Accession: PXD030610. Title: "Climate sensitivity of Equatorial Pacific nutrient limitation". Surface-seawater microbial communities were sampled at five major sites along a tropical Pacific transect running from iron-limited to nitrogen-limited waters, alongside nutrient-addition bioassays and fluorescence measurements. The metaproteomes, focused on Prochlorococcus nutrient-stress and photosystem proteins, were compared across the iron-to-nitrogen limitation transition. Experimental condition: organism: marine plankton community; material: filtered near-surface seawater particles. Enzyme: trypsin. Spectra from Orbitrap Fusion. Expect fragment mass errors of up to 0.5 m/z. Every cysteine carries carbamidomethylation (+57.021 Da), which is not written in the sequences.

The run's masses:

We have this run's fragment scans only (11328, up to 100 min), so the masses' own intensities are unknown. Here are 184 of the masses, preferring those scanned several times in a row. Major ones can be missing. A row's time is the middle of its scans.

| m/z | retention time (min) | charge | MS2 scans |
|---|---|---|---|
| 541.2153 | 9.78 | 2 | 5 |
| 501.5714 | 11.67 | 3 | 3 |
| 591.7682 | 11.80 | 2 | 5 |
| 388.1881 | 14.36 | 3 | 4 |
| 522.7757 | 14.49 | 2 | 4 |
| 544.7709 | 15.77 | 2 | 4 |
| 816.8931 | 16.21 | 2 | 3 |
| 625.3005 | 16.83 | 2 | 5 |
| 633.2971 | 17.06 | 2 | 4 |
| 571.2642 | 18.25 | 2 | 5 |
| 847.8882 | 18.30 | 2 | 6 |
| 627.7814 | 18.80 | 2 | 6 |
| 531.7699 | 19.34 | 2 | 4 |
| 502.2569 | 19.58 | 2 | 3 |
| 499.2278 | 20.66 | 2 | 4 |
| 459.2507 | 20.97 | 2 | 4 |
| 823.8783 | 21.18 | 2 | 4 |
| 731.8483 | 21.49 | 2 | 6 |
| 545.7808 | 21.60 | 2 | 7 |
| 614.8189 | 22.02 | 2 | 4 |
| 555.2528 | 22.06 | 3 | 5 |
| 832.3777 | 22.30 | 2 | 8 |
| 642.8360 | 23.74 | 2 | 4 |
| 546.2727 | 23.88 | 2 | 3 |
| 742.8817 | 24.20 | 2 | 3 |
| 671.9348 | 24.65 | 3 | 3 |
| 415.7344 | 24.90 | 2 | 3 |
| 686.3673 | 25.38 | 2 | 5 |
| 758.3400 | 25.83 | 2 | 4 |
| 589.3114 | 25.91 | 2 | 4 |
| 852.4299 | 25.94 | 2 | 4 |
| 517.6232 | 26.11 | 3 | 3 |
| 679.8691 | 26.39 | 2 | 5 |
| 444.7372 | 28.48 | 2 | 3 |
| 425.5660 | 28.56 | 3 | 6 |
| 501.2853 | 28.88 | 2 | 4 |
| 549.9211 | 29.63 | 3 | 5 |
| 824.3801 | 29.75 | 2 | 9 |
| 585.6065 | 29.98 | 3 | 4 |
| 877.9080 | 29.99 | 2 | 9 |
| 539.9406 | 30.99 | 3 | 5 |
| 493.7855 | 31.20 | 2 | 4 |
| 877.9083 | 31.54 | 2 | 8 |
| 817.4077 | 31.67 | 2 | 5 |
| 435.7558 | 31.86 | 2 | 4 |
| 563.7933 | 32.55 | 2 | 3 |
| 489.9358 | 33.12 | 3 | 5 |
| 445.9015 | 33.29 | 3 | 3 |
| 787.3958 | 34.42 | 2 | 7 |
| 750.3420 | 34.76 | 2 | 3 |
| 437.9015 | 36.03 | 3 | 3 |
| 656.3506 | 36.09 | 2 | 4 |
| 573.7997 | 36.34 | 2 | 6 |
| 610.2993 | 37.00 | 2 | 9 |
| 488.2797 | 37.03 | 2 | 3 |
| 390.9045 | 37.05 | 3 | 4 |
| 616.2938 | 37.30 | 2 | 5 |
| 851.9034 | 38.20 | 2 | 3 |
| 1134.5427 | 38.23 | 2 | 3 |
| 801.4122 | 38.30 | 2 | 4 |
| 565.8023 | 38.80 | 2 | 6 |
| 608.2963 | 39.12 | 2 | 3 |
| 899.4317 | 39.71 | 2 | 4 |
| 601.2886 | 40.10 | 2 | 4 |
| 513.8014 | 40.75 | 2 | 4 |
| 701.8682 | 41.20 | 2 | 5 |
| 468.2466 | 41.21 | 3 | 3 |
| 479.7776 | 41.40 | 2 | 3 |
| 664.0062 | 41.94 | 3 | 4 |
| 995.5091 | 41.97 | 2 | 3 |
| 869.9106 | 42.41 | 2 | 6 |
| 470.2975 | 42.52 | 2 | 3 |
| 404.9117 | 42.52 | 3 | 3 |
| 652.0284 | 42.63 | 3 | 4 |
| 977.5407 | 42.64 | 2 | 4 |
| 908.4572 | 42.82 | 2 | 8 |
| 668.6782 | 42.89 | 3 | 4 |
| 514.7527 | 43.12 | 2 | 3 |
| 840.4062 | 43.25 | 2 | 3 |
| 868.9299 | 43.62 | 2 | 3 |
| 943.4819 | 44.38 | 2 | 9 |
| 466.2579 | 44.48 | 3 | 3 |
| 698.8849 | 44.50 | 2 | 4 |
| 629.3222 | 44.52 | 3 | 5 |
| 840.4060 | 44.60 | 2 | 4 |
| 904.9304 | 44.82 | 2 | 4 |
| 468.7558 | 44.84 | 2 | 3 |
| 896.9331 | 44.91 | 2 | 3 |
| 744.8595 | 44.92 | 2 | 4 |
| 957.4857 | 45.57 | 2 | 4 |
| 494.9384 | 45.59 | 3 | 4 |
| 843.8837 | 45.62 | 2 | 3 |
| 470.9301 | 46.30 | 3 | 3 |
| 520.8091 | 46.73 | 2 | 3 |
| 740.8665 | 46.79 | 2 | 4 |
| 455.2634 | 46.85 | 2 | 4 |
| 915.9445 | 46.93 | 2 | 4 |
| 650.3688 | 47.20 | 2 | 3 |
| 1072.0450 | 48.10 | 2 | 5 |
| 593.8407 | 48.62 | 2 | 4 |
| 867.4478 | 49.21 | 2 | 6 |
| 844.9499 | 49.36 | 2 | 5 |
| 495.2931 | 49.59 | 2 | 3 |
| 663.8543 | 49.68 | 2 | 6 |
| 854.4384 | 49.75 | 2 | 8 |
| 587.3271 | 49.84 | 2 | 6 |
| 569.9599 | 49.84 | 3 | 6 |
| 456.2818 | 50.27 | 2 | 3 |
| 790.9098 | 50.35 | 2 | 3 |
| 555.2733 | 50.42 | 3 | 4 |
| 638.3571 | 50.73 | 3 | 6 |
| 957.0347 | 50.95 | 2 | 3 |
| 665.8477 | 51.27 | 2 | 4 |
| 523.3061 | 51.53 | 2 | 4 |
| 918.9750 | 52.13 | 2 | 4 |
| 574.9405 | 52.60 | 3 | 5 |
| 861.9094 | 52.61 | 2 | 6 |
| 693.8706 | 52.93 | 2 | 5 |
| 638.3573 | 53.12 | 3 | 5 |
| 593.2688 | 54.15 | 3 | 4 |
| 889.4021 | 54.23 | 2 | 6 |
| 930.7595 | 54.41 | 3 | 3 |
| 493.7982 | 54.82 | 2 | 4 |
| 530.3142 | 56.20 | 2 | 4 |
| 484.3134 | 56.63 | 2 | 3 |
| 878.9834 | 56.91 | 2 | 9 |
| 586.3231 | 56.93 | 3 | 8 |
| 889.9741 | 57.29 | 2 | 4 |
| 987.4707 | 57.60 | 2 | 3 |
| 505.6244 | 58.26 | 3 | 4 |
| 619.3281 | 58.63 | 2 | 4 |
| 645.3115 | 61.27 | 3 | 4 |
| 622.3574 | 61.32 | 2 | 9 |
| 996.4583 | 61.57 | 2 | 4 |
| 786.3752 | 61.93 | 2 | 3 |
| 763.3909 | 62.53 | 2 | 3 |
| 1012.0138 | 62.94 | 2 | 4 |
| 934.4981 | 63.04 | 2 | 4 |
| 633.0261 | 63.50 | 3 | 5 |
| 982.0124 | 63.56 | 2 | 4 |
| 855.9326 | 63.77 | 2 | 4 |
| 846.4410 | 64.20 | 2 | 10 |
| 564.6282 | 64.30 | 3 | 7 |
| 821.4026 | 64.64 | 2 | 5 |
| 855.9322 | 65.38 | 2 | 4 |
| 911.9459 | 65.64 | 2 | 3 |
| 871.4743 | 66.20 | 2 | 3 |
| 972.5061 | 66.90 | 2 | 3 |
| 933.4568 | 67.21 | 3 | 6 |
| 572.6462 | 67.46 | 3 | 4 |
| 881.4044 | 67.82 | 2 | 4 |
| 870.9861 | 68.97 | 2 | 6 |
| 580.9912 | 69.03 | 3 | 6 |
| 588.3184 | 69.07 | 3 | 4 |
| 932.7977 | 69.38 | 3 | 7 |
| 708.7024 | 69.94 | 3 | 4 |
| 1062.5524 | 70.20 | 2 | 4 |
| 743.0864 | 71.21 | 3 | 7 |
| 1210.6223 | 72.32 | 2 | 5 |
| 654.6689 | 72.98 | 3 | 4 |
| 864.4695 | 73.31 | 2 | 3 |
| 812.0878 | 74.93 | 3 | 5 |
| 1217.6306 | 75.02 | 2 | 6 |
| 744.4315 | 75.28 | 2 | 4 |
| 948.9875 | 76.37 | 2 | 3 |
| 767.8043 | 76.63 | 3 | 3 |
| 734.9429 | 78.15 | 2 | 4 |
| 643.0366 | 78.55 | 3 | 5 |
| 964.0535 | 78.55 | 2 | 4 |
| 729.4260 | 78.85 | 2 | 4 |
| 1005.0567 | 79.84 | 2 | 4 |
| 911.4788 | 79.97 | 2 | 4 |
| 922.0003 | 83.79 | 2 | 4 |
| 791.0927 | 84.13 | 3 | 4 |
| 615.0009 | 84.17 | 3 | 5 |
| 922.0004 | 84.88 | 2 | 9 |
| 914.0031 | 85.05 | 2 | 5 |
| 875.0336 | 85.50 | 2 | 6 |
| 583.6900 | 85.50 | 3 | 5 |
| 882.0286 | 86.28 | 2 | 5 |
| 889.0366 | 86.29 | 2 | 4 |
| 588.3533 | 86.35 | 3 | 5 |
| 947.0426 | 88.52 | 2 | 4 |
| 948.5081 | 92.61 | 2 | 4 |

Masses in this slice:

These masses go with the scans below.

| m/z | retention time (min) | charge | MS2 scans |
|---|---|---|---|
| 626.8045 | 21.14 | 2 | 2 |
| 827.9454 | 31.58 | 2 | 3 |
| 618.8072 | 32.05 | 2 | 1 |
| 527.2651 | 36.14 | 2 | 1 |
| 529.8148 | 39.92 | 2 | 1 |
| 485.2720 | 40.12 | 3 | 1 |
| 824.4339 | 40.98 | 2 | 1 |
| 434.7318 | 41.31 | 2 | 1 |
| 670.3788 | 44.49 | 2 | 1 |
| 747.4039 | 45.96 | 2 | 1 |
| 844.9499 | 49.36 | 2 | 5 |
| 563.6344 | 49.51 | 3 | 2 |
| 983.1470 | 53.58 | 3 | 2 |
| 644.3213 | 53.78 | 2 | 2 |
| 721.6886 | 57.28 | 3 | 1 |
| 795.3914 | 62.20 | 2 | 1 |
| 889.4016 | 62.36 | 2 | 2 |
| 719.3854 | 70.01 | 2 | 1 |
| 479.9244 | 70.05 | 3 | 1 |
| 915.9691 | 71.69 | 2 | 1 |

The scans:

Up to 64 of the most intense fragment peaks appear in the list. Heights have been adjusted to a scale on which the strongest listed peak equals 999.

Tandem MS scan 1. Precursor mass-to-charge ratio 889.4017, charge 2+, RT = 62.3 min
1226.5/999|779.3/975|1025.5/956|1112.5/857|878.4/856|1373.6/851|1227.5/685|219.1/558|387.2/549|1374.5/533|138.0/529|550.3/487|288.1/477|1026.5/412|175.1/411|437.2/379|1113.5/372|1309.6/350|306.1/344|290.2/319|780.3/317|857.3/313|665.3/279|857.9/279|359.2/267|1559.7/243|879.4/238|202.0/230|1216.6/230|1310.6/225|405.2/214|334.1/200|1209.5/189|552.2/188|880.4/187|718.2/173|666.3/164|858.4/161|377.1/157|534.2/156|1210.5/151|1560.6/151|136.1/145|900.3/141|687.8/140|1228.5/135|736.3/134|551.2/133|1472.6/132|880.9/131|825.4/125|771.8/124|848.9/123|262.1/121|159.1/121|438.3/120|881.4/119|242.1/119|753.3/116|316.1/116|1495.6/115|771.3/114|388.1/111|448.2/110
Annotation:
  175.1 y1+
  550.3 y4+
  665.3 y5+
  779.3 y6+
  878.4 y7+
  1025.5 y8+
  1112.5 y9+
  1226.5 y10+
  1373.6 y11+
  687.8 y11++
  405.2 b4+
  552.2 b5+
  666.3 b6+
  753.3 b7+
  900.3 b8+
  1228.5 b11+
  1209.5 y10-NH3+
  387.2 b4-H2O+
  534.2 b5-H2O+
  736.3 b7-NH3+
  1309.6 b12-H2O+
  377.1 a4+
  388.1 b4-H2O+ M+1
  551.2 y4+ M+1
  780.3 y6+ M+1
  879.4 y7+ M+1
  1026.5 y8+ M+1
  1227.5 y10+ M+1
  1374.5 y11+ M+1
Match: GM(ox)SIM(ox)NSFVNDVFER
Match confidence: 0.99

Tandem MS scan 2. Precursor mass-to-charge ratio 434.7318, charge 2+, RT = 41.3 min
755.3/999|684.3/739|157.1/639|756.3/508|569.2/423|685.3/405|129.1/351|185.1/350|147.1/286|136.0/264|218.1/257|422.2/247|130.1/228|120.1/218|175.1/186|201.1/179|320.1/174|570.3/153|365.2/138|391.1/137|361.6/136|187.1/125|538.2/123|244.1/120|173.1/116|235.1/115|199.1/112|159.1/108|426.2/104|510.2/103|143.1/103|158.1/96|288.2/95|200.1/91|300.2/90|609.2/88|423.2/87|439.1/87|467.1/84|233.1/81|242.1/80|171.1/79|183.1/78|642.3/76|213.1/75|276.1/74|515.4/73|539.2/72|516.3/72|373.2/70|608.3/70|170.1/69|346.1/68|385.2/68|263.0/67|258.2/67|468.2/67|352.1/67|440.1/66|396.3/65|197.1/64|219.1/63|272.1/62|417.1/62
Annotation:
  147.1 y1+
  218.1 y2+
  365.2 y3+
  422.2 y4+
  569.2 y5+
  684.3 y6+
  755.3 y7+
  185.1 b2+
  300.2 b3+
  129.1 y1-H2O+
  201.1 y2-NH3+
  157.1 a2+
  272.1 a3+
  120.1 imm. F
  423.2 y4+ M+1
  570.3 y5+ M+1
  685.3 y6+ M+1
  756.3 y7+ M+1
Match: LADFGFAK
Match confidence: 0.50
Lower-ranked matches: IADFGFAK 0.50

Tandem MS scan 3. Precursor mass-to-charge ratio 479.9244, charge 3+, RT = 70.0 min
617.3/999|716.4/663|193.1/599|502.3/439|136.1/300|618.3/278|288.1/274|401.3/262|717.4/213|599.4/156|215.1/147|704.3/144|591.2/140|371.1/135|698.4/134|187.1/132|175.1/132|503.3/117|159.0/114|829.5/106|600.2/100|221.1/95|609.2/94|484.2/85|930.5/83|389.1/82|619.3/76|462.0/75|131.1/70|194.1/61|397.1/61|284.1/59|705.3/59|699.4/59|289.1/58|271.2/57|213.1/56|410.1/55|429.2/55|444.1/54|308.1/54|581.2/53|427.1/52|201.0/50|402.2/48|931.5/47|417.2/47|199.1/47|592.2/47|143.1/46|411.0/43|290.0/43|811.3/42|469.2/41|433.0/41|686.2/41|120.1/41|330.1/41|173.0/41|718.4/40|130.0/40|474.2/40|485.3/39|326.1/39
Annotation:
  175.1 y1+
  288.1 y2+
  401.3 y3+
  502.3 y4+
  617.3 y5+
  716.4 y6+
  829.5 y7+
  930.5 y8+
  221.1 b2+
  308.1 b3+
  609.2 b6+
  271.2 y2-NH3+
  599.4 y5-H2O+
  698.4 y6-H2O+
  591.2 b6-H2O+
  704.3 b7-H2O+
  193.1 a2+
  136.1 imm. Y
  503.3 y4+ M+1
  592.2 b6-H2O+ M+1
  618.3 y5+ M+1
  705.3 b7-H2O+ M+1
  717.4 y6+ M+1
  931.5 y8+ M+1
Match: GYSAETIVDTILR
Match confidence: 0.99

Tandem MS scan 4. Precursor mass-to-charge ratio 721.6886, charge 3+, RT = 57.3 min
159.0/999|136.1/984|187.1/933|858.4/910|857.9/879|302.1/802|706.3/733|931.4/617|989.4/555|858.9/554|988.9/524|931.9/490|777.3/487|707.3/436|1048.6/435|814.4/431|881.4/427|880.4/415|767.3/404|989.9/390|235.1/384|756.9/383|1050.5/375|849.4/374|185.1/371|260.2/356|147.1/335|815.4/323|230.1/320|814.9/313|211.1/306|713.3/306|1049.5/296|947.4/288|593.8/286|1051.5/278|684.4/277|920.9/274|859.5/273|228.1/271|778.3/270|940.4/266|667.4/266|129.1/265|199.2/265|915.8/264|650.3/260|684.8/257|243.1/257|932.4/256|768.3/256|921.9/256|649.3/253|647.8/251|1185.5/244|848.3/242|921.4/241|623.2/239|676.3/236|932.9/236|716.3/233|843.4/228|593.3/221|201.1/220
Annotation:
  147.1 y1+
  260.2 y2+
  676.3 y6+
  1048.6 y10+
  1185.5 y11+
  593.8 y11++
  650.3 y12++
  756.9 y14++
  814.4 y15++
  858.4 y16++
  931.4 y17++
  989.4 y18++
  187.1 b2+
  302.1 b3+
  129.1 y1-H2O+
  243.1 y2-NH3+
  159.0 a2+
  623.2 a6+
  1049.5 y10+ M+1
Match: DADFSDVDLHGTTLTLSDLK
Match confidence: 0.99

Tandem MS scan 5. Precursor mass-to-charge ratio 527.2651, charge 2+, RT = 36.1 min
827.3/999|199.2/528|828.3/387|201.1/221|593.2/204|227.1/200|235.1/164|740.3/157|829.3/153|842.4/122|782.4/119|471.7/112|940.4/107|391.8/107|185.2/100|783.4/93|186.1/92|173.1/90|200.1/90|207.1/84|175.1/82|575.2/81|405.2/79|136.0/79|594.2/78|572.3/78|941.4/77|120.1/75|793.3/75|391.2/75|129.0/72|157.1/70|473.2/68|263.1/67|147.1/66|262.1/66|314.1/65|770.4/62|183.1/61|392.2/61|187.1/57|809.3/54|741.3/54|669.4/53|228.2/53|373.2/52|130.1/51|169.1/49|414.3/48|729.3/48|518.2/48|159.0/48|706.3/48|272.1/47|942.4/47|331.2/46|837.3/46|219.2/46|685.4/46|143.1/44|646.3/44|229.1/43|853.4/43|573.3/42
Annotation:
  175.1 y1+
  262.1 y2+
  391.2 y3+
  593.2 y5+
  740.3 y6+
  827.3 y7+
  940.4 y8+
  227.1 b2+
  314.1 b3+
  157.1 y1-H2O+
  373.2 y3-H2O+
  575.2 y5-H2O+
  809.3 y7-H2O+
  199.2 a2+
  518.2 parent-H2O++
  120.1 imm. F
  594.2 y5+ M+1
  741.3 y6+ M+1
  828.3 y7+ M+1
  941.4 y8+ M+1
Match: LLSFSDESR
Match confidence: 0.99

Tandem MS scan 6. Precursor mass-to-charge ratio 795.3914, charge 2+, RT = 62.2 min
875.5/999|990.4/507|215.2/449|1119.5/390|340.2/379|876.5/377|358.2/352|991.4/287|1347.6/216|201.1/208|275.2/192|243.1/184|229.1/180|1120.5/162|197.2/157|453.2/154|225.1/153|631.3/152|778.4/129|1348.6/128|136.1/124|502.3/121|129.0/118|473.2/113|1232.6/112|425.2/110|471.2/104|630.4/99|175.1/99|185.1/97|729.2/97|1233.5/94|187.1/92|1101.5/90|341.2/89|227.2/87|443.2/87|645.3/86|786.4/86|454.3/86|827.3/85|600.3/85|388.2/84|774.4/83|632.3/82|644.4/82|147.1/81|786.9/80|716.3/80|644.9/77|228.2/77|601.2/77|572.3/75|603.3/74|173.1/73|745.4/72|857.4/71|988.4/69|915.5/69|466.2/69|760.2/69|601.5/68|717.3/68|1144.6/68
Annotation:
  147.1 y1+
  275.2 y3+
  388.2 y4+
  502.3 y5+
  631.3 y6+
  778.4 y7+
  875.5 y8+
  990.4 y9+
  1119.5 y10+
  1232.6 y11+
  1347.6 y12+
  243.1 b2+
  358.2 b3+
  471.2 b4+
  600.3 b5+
  129.0 y1-H2O+
  201.1 y2-NH3+
  760.2 y7-H2O+
  857.4 y8-H2O+
  1101.5 y10-H2O+
  225.1 b2-H2O+
  340.2 b3-H2O+
  453.2 b4-H2O+
  215.2 a2+
  443.2 a4+
  572.3 a5+
  786.4 parent-H2O++
  632.3 y6+ M+1
  876.5 y8+ M+1
  991.4 y9+ M+1
  1120.5 y10+ M+1
  1233.5 y11+ M+1
  1348.6 y12+ M+1
Match: EIDLEDPFENIGAK
Match confidence: 0.99

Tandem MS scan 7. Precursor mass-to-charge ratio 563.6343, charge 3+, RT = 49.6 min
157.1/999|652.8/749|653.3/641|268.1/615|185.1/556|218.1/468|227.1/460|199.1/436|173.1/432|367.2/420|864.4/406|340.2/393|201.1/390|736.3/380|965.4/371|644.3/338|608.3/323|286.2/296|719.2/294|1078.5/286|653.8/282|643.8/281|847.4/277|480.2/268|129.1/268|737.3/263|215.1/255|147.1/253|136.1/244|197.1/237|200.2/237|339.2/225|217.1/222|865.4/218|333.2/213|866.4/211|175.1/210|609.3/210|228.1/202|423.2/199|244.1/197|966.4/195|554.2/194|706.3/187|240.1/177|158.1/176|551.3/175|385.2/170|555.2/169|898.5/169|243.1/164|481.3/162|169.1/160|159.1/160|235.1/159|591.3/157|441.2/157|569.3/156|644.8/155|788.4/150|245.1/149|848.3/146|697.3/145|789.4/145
Annotation:
  147.1 y1+
  218.1 y2+
  333.2 y3+
  480.2 y4+
  608.3 y5+
  736.3 y6+
  864.4 y7+
  965.4 y8+
  1078.5 y9+
  652.8 y11++
  185.1 b2+
  286.2 b3+
  385.2 b4+
  129.1 y1-H2O+
  201.1 y2-NH3+
  591.3 y5-NH3+
  847.4 y7-NH3+
  268.1 b3-H2O+
  367.2 b4-H2O+
  157.1 a2+
  848.3 y7-NH3+ M+1
  865.4 y7+ M+1
  966.4 y8+ M+1
Match: ALTVPELTQQQFDAK
Match confidence: 0.99

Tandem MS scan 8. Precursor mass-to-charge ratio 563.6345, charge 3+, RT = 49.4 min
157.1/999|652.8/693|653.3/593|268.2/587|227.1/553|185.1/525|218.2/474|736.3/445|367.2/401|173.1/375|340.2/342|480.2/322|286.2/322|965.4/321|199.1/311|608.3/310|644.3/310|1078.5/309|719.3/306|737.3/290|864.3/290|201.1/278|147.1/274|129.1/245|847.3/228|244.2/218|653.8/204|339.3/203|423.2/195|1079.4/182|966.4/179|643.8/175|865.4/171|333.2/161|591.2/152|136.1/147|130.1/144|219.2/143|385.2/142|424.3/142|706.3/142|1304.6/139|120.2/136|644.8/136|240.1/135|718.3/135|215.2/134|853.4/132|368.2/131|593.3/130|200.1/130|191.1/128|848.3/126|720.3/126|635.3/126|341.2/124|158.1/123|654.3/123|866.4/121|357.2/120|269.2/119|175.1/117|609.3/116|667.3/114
Same precursor as scan 7 and at about the same time. The peaks in common include that scan's y3+, y4+, y5+, y6+, y7+, y8+, y9+ and y11++.
Annotation:
  147.1 y1+
  218.2 y2+
  333.2 y3+
  480.2 y4+
  608.3 y5+
  736.3 y6+
  864.3 y7+
  965.4 y8+
  1078.5 y9+
  1304.6 y11+
  652.8 y11++
  185.1 b2+
  286.2 b3+
  385.2 b4+
  129.1 y1-H2O+
  201.1 y2-NH3+
  591.2 y5-NH3+
  718.3 y6-H2O+
  847.3 y7-NH3+
  643.8 y11-H2O++
  268.2 b3-H2O+
  367.2 b4-H2O+
  593.3 b6-H2O+
  157.1 a2+
  357.2 a4+
  120.2 imm. F
  368.2 b4-H2O+ M+1
  609.3 y5+ M+1
  848.3 y7-NH3+ M+1
  865.4 y7+ M+1
  966.4 y8+ M+1
  1079.4 y9+ M+1
Match: ALTVPELTQQQFDAK
Match confidence: 0.99

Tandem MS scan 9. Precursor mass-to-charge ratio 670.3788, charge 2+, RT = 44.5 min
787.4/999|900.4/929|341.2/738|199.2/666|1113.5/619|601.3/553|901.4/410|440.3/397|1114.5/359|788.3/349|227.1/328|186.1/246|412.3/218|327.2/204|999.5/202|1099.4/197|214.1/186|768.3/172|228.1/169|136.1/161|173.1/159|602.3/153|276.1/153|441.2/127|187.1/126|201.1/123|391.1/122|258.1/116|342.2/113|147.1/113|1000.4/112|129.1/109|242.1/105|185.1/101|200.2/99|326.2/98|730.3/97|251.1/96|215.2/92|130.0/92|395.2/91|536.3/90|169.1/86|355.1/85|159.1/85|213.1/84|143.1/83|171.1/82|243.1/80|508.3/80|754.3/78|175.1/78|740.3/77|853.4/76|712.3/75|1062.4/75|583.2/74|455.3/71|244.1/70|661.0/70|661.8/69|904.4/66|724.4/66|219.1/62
Annotation:
  147.1 y1+
  276.1 y2+
  391.1 y3+
  601.3 y5+
  730.3 y6+
  787.4 y7+
  900.4 y8+
  999.5 y9+
  1113.5 y10+
  227.1 b2+
  341.2 b3+
  440.3 b4+
  129.1 y1-H2O+
  258.1 y2-H2O+
  583.2 y5-H2O+
  712.3 y6-H2O+
  536.3 b5-NH3+
  199.2 a2+
  412.3 a4+
  441.2 b4+ M+1
  602.3 y5+ M+1
  788.3 y7+ M+1
  901.4 y8+ M+1
  1000.4 y9+ M+1
  1114.5 y10+ M+1
Match: IINVIGEPIDEK
Match confidence: 0.99

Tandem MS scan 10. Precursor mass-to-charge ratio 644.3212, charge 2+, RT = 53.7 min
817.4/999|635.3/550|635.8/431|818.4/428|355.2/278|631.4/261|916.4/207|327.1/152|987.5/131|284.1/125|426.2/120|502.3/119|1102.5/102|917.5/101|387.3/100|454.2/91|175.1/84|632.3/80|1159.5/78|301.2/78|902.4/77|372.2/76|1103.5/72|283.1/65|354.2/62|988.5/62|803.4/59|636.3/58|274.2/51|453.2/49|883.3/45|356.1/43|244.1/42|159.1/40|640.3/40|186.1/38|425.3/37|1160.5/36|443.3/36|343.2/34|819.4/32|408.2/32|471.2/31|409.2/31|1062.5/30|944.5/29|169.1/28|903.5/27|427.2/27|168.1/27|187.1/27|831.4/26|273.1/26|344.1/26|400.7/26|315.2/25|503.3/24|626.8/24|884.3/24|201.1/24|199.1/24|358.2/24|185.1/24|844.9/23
Annotation:
  175.1 y1+
  274.2 y2+
  387.3 y3+
  502.3 y4+
  631.4 y5+
  817.4 y6+
  916.4 y7+
  987.5 y8+
  1102.5 y9+
  1159.5 y10+
  186.1 b2+
  301.2 b3+
  372.2 b4+
  471.2 b5+
  168.1 b2-H2O+
  169.1 b2-NH3+
  283.1 b3-H2O+
  284.1 b3-NH3+
  354.2 b4-H2O+
  355.2 b4-NH3+
  453.2 b5-H2O+
  454.2 b5-NH3+
  640.3 b6-NH3+
  883.3 b8-H2O+
  273.1 a3+
  443.3 a5+
  635.3 parent-H2O++
  159.1 imm. W
  356.1 b4-NH3+ M+1
  503.3 y4+ M+1
  632.3 y5+ M+1
  818.4 y6+ M+1
  917.5 y7+ M+1
  988.5 y8+ M+1
  1103.5 y9+ M+1
  1160.5 y10+ M+1
Match: QGDAVWEDIVR
Match confidence: 0.99

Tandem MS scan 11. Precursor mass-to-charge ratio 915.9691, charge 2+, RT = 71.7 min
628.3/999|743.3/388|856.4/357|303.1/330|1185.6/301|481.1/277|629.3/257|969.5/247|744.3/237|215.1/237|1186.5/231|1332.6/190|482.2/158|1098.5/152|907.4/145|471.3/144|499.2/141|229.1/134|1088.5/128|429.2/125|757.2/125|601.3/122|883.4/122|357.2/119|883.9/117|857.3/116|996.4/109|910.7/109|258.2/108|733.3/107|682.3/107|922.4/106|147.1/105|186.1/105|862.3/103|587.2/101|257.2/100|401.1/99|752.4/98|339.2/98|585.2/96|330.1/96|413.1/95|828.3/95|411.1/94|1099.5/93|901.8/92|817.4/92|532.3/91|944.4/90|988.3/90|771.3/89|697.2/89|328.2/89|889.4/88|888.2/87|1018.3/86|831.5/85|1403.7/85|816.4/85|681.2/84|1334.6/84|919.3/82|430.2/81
Annotation: -
Match: unknown

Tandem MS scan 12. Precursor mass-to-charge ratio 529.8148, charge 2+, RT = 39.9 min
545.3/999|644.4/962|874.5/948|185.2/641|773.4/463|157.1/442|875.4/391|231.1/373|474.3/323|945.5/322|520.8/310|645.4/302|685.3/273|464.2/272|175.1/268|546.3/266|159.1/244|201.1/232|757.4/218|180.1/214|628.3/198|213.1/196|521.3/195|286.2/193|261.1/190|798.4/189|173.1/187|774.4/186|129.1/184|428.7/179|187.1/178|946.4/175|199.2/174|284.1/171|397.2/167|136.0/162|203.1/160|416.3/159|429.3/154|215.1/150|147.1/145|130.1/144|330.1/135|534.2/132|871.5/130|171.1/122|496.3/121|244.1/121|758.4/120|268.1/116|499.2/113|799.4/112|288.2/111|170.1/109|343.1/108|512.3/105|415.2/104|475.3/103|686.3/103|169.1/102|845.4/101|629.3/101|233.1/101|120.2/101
Annotation:
  175.1 y1+
  288.2 y2+
  474.3 y4+
  545.3 y5+
  644.4 y6+
  773.4 y7+
  874.5 y8+
  945.5 y9+
  185.2 b2+
  286.2 b3+
  415.2 b4+
  268.1 b3-H2O+
  397.2 b4-H2O+
  496.3 b5-H2O+
  157.1 a2+ or y1-H2O+
  520.8 parent-H2O++
  475.3 y4+ M+1
  546.3 y5+ M+1
  645.4 y6+ M+1
  774.4 y7+ M+1
  875.4 y8+ M+1
  946.4 y9+ M+1
Match: LATEVASVLR
Match confidence: 0.99

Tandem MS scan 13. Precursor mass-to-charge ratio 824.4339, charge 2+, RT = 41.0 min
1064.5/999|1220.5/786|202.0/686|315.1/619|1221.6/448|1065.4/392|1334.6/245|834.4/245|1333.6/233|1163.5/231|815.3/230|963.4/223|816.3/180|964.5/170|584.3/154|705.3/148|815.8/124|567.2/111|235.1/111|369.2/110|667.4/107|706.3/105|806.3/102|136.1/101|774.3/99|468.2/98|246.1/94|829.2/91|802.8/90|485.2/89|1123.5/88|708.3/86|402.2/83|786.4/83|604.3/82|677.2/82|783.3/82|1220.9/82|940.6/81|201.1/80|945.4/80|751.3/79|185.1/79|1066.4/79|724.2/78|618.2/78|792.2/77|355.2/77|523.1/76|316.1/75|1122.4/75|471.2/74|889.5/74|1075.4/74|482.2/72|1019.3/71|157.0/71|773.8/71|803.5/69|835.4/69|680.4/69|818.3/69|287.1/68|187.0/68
Annotation:
  246.1 y2+
  402.2 y4+
  604.3 y6+
  705.3 y7+
  834.4 y8+
  963.4 y9+
  482.2 y9++
  1064.5 y10+
  1163.5 y11+
  1220.5 y12+
  1333.6 y13+
  202.0 b2+
  315.1 b3+
  485.2 b5+
  584.3 b6+
  157.0 y1-H2O+
  945.4 y9-H2O+
  185.1 b2-NH3+
  468.2 b5-NH3+
  567.2 b6-NH3+
  667.4 b7-H2O+
  287.1 a3+
  786.4 a8+
  815.3 parent-H2O++
  835.4 y8+ M+1
  964.5 y9+ M+1
  1065.4 y10+ M+1
  1334.6 y13+ M+1
Match: SNIIGVTEETTTGVAR
Match confidence: 0.99

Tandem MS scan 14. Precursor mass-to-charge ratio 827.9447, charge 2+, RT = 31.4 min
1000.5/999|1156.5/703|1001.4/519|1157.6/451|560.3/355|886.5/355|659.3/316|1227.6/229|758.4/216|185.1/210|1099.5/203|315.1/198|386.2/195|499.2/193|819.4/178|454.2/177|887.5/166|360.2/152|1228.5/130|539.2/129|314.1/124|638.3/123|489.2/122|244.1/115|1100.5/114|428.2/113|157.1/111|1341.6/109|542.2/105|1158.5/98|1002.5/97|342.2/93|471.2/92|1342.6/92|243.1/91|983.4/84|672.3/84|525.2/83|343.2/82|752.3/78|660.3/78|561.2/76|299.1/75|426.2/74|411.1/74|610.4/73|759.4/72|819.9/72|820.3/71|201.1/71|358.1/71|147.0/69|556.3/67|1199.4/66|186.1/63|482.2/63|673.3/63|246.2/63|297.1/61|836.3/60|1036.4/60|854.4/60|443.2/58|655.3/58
Annotation:
  147.0 y1+
  246.2 y2+
  360.2 y3+
  489.2 y4+
  560.3 y5+
  659.3 y6+
  758.4 y7+
  886.5 y9+
  1000.5 y10+
  1099.5 y11+
  1156.5 y12+
  1227.6 y13+
  1341.6 y14+
  185.1 b2+
  314.1 b3+
  428.2 b4+
  499.2 b5+
  556.3 b6+
  655.3 b7+
  342.2 y3-H2O+
  542.2 y5-H2O+
  983.4 y10-NH3+
  297.1 b3-NH3+
  411.1 b4-NH3+
  482.2 b5-NH3+
  539.2 b6-NH3+
  638.3 b7-NH3+
  752.3 b8-NH3+
  157.1 a2+
  471.2 a5+ or y4-H2O+
  561.2 y5+ M+1
  660.3 y6+ M+1
  759.4 y7+ M+1
  887.5 y9+ M+1
  1001.4 y10+ M+1
  1100.5 y11+ M+1
  1157.6 y12+ M+1
  1228.5 y13+ M+1
  1342.6 y14+ M+1
Match: IAENAGVNGAVVAENVK
Match confidence: 0.99

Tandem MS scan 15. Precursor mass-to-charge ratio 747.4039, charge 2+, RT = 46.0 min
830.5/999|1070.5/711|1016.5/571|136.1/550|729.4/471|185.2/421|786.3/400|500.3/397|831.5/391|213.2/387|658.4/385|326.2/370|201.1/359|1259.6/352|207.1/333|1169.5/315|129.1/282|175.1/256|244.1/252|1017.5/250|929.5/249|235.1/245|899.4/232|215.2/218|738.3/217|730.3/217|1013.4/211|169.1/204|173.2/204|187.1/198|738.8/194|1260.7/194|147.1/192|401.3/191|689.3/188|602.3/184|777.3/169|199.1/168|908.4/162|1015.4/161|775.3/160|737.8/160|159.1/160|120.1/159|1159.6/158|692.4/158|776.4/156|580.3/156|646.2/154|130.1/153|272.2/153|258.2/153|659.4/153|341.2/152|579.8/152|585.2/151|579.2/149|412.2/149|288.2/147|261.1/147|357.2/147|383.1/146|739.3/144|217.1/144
Annotation:
  175.1 y1+
  288.2 y2+
  401.3 y3+
  658.4 y6+
  729.4 y7+
  830.5 y8+
  929.5 y9+
  1016.5 y10+
  1259.6 y13+
  235.1 b2+
  383.1 y3-H2O+
  217.1 b2-H2O+
  646.2 b7-H2O+
  207.1 a2+
  738.3 parent-H2O++
  136.1 imm. Y
  659.4 y6+ M+1
  730.3 y7+ M+1
  831.5 y8+ M+1
  1017.5 y10+ M+1
  1260.7 y13+ M+1
Match: AYGGESVTAGSILIR
Match confidence: 0.99

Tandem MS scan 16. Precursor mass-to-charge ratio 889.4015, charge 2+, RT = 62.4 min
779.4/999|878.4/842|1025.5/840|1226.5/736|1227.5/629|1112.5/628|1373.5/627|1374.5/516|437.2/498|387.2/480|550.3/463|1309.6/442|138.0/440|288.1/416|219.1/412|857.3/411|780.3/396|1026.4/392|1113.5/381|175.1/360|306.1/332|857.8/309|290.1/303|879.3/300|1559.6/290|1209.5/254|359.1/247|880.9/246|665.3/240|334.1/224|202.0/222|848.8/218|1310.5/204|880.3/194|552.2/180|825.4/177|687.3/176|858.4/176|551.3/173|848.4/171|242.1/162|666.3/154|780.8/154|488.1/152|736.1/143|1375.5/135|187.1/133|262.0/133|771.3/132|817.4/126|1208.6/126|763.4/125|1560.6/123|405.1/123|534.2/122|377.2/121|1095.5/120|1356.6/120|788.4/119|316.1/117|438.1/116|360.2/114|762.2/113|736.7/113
The same precursor as scan 1 and at about the same time. Recurring here: scan 1's y5+, y6+, y7+, y8+, y9+, y10+, y11+ and y11++.
Annotation:
  175.1 y1+
  550.3 y4+
  665.3 y5+
  779.4 y6+
  878.4 y7+
  1025.5 y8+
  1112.5 y9+
  1226.5 y10+
  1373.5 y11+
  687.3 y11++
  405.1 b4+
  552.2 b5+
  1208.6 y10-H2O+
  1209.5 y10-NH3+
  1356.6 y11-NH3+
  187.1 b2-H2O+
  387.2 b4-H2O+
  534.2 b5-H2O+
  1309.6 b12-H2O+
  377.2 a4+
  1095.5 b10-H2O+ or y9-NH3+
  551.3 y4+ M+1
  780.3 y6+ M+1
  879.3 y7+ M+1
  1026.4 y8+ M+1
  1227.5 y10+ M+1
  1374.5 y11+ M+1
Match: GM(ox)SIM(ox)NSFVNDVFER
Match confidence: 0.99

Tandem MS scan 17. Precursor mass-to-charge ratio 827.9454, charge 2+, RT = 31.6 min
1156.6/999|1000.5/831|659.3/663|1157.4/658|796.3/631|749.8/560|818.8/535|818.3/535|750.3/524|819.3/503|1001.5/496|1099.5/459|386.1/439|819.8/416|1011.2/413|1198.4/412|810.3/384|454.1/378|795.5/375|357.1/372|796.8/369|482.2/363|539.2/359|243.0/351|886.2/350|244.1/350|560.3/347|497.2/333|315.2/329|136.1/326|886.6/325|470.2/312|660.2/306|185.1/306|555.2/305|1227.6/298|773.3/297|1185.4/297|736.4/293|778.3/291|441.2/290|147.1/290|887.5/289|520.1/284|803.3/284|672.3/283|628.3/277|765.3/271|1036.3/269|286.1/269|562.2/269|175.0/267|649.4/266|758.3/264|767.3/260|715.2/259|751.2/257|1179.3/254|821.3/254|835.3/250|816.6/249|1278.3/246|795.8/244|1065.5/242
The same precursor as scan 14 and at about the same time. Shared peaks include that scan's y5+, y6+, y7+, y9+, y10+, y11+, y12+ and y13+.
Annotation:
  147.1 y1+
  560.3 y5+
  659.3 y6+
  758.3 y7+
  886.2 y9+
  1000.5 y10+
  1099.5 y11+
  1156.6 y12+
  1227.6 y13+
  736.4 y15++
  185.1 b2+
  539.2 b6-NH3+
  286.1 a3+
  818.8 parent-H2O++
  660.2 y6+ M+1
  1001.5 y10+ M+1
  1157.4 y12+ M+1
Match: IAENAGVNGAVVAENVK
Match confidence: 0.99

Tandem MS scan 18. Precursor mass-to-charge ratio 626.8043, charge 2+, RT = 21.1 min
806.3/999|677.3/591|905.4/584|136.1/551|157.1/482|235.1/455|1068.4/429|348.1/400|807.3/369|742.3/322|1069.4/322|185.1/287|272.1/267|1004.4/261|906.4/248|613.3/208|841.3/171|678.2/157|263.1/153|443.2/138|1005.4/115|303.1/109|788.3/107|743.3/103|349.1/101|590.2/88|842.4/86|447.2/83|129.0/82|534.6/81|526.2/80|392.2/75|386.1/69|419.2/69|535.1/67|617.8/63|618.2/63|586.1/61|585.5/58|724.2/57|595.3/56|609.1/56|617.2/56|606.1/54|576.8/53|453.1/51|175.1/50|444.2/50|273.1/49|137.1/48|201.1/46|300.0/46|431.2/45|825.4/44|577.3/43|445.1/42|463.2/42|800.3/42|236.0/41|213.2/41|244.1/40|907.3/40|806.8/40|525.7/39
Annotation:
  175.1 y1+
  272.1 y2+
  386.1 y3+
  443.2 y4+
  590.2 y5+
  677.3 y6+
  806.3 y7+
  905.4 y8+
  1068.4 y9+
  534.6 y9++
  185.1 b2+
  348.1 b3+
  447.2 b4+
  788.3 y7-H2O+
  157.1 a2+
  419.2 a4+
  617.8 parent-H2O++
  136.1 imm. Y
  444.2 y4+ M+1
  678.2 y6+ M+1
  906.4 y8+ M+1
  1069.4 y9+ M+1
Match: AIYVESM(ox)GNPR
Match confidence: 0.99

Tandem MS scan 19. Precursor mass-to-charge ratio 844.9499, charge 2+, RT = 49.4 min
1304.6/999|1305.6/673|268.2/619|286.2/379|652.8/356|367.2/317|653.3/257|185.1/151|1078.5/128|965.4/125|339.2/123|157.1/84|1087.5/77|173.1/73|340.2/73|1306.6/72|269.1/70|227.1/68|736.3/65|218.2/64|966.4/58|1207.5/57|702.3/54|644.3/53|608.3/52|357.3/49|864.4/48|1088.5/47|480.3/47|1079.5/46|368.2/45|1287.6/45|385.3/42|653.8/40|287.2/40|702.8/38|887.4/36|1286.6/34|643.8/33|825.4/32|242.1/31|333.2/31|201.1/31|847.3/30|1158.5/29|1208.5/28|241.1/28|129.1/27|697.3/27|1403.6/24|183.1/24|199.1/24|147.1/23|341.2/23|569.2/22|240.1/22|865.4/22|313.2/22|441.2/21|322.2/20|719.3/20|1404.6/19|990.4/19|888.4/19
Same neutral mass as scan 8, at another charge and at about the same time. Recurring here: that scan's y4+, y5+, y6+, y7+, y8+, y9+, y11+ and y11++.
Annotation:
  147.1 y1+
  218.2 y2+
  333.2 y3+
  480.3 y4+
  608.3 y5+
  736.3 y6+
  864.4 y7+
  965.4 y8+
  1078.5 y9+
  1207.5 y10+
  1304.6 y11+
  652.8 y11++
  1403.6 y12+
  702.3 y12++
  185.1 b2+
  286.2 b3+
  385.3 b4+
  825.4 b8+
  129.1 y1-H2O+
  201.1 y2-NH3+
  719.3 y6-NH3+
  847.3 y7-NH3+
  1286.6 y11-H2O+
  1287.6 y11-NH3+
  268.2 b3-H2O+
  367.2 b4-H2O+
  157.1 a2+
  357.3 a4+
  865.4 y7+ M+1
  966.4 y8+ M+1
  1079.5 y9+ M+1
  1208.5 y10+ M+1
  1305.6 y11+ M+1
  1404.6 y12+ M+1
Match: ALTVPELTQQQFDAK
Match confidence: 0.99

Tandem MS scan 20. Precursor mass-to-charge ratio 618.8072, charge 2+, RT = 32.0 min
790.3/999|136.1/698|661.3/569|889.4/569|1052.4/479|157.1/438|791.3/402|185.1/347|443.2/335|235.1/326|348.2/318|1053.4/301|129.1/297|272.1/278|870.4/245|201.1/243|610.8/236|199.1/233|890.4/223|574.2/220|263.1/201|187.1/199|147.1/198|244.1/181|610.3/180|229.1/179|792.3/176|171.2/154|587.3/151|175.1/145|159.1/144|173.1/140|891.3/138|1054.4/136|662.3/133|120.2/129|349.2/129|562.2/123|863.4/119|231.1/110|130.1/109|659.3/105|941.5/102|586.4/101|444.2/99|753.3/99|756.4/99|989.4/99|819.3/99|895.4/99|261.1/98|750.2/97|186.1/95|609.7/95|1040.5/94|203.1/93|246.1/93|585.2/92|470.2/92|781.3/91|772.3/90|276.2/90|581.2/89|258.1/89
Against scan 18, the neutral mass is about 15.99 Da lighter. Shared peaks include scan 18's b2+, b3+, y1+, y2+ and y4+. Moved by the same mass: that scan's y5+ to 574.2, y6+ to 661.3, y7+ to 790.3, y8+ to 889.4, y9+ to 1052.4.
Annotation:
  175.1 y1+
  272.1 y2+
  443.2 y4+
  574.2 y5+
  661.3 y6+
  790.3 y7+
  889.4 y8+
  1052.4 y9+
  185.1 b2+
  348.2 b3+
  772.3 y7-H2O+
  157.1 a2+ or y1-H2O+
  609.7 parent-H2O++
  136.1 imm. Y
  444.2 y4+ M+1
  662.3 y6+ M+1
  791.3 y7+ M+1
  890.4 y8+ M+1
  1053.4 y9+ M+1
Match: AIYVESMGNPR
Match confidence: 0.99

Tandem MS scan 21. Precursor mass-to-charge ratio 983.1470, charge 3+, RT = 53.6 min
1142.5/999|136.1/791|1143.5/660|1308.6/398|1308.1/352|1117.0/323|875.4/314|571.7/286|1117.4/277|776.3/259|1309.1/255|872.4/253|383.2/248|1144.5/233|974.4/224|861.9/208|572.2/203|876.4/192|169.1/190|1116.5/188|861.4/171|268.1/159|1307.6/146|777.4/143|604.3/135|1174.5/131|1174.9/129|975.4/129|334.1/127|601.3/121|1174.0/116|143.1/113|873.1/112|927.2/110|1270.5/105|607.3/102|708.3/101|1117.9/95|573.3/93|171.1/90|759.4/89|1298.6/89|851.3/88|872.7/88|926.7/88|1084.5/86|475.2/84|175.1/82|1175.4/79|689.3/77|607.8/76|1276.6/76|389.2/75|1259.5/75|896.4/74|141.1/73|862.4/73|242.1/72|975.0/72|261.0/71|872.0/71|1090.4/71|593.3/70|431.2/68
Annotation:
  175.1 y1+
  475.2 y3+
  604.3 y4+
  776.3 y6+
  389.2 y6++
  875.4 y7+
  974.4 y8+
  1142.5 y10+
  571.7 y10++
  1270.5 y11+
  607.3 y16+++
  1117.0 y20++
  1174.5 y21++
  1259.5 y23++
  1308.1 y24++
  872.4 y24+++
  926.7 y25+++
  171.1 b2+
  334.1 b3+
  431.2 b4+
  601.3 b6+
  143.1 a2+
  1298.6 b13-H2O+ or y24-H2O++
  136.1 imm. Y
  777.4 y6+ M+1
  876.4 y7+ M+1
  1143.5 y10+ M+1
Match: GIYPAVDPLDSTSTM(ox)LQPAVVGDEHYR
Match confidence: 0.99

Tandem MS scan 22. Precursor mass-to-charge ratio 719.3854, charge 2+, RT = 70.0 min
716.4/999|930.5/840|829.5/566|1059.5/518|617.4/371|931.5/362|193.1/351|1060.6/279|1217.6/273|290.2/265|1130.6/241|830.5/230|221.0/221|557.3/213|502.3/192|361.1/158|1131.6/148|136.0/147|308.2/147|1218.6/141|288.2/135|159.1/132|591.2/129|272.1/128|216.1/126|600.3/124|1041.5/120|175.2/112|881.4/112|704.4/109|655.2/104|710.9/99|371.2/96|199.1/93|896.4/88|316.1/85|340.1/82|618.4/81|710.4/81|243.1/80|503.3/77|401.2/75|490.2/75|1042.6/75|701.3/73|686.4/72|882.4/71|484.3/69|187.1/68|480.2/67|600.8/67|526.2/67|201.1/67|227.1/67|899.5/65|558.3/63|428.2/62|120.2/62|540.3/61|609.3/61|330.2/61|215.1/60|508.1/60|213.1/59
The same neutral mass as scan 3, at another charge and at about the same time. The peaks in common include that scan's y1+, y2+, y3+, y4+, y5+, y6+, y7+ and y8+.
Annotation:
  175.2 y1+
  288.2 y2+
  401.2 y3+
  502.3 y4+
  617.4 y5+
  716.4 y6+
  829.5 y7+
  930.5 y8+
  1059.5 y9+
  1130.6 y10+
  1217.6 y11+
  221.0 b2+
  308.2 b3+
  508.1 b5+
  609.3 b6+
  484.3 y4-H2O+
  1041.5 y9-H2O+
  290.2 b3-H2O+
  361.1 b4-H2O+
  490.2 b5-H2O+
  591.2 b6-H2O+
  704.4 b7-H2O+
  193.1 a2+
  480.2 a5+
  600.3 y5-NH3+ or y11-H2O++
  710.4 parent-H2O++
  136.0 imm. Y
  503.3 y4+ M+1
  618.4 y5+ M+1
  830.5 y7+ M+1
  931.5 y8+ M+1
  1060.6 y9+ M+1
  1131.6 y10+ M+1
  1218.6 y11+ M+1
Match: GYSAETIVDTILR
Match confidence: 0.99

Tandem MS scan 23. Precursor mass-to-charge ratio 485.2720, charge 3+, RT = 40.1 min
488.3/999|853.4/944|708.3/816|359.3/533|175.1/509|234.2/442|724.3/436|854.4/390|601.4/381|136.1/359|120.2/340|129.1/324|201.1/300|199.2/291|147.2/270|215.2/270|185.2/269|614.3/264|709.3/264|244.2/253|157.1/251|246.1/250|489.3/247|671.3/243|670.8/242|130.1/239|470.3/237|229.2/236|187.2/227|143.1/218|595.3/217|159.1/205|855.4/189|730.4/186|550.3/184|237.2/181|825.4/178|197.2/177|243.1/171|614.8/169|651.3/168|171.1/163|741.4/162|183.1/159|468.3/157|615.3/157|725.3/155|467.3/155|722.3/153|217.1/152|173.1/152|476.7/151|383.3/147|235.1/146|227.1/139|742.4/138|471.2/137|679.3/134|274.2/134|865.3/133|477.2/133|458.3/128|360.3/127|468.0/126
Annotation:
  175.1 y1+
  246.1 y2+
  359.3 y3+
  488.3 y4+
  601.4 y5+
  730.4 y6+
  614.3 y10++
  671.3 y11++
  227.1 b2+
  383.3 b3+
  595.3 b5+
  724.3 b6+
  853.4 b7+
  157.1 y1-H2O+
  470.3 y4-H2O+
  199.2 a2+
  360.3 y3+ M+1
  489.3 y4+ M+1
  725.3 b6+ M+1
  854.4 b7+ M+1
Match: LLRPDEEIELAR
Match confidence: 0.99

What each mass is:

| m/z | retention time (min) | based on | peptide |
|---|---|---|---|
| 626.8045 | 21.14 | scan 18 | AIYVESM(ox)GNPR |
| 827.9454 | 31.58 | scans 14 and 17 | IAENAGVNGAVVAENVK |
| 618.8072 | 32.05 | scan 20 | AIYVESMGNPR |
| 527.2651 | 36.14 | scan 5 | LLSFSDESR |
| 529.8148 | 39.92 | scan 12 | LATEVASVLR |
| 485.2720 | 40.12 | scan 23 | LLRPDEEIELAR |
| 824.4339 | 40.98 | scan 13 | SNIIGVTEETTTGVAR |
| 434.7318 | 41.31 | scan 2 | LADFGFAK (I or L uncertain) |
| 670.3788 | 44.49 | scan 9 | IINVIGEPIDEK |
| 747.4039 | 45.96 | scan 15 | AYGGESVTAGSILIR |
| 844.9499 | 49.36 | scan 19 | ALTVPELTQQQFDAK |
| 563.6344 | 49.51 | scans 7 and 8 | ALTVPELTQQQFDAK |
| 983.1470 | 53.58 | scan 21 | GIYPAVDPLDSTSTM(ox)LQPAVVGDEHYR |
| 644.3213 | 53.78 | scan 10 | QGDAVWEDIVR |
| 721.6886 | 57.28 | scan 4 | DADFSDVDLHGTTLTLSDLK |
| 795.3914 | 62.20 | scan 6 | EIDLEDPFENIGAK |
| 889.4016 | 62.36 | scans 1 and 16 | GM(ox)SIM(ox)NSFVNDVFER |
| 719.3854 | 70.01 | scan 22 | GYSAETIVDTILR |
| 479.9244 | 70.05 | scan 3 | GYSAETIVDTILR |
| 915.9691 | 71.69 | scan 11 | not assigned |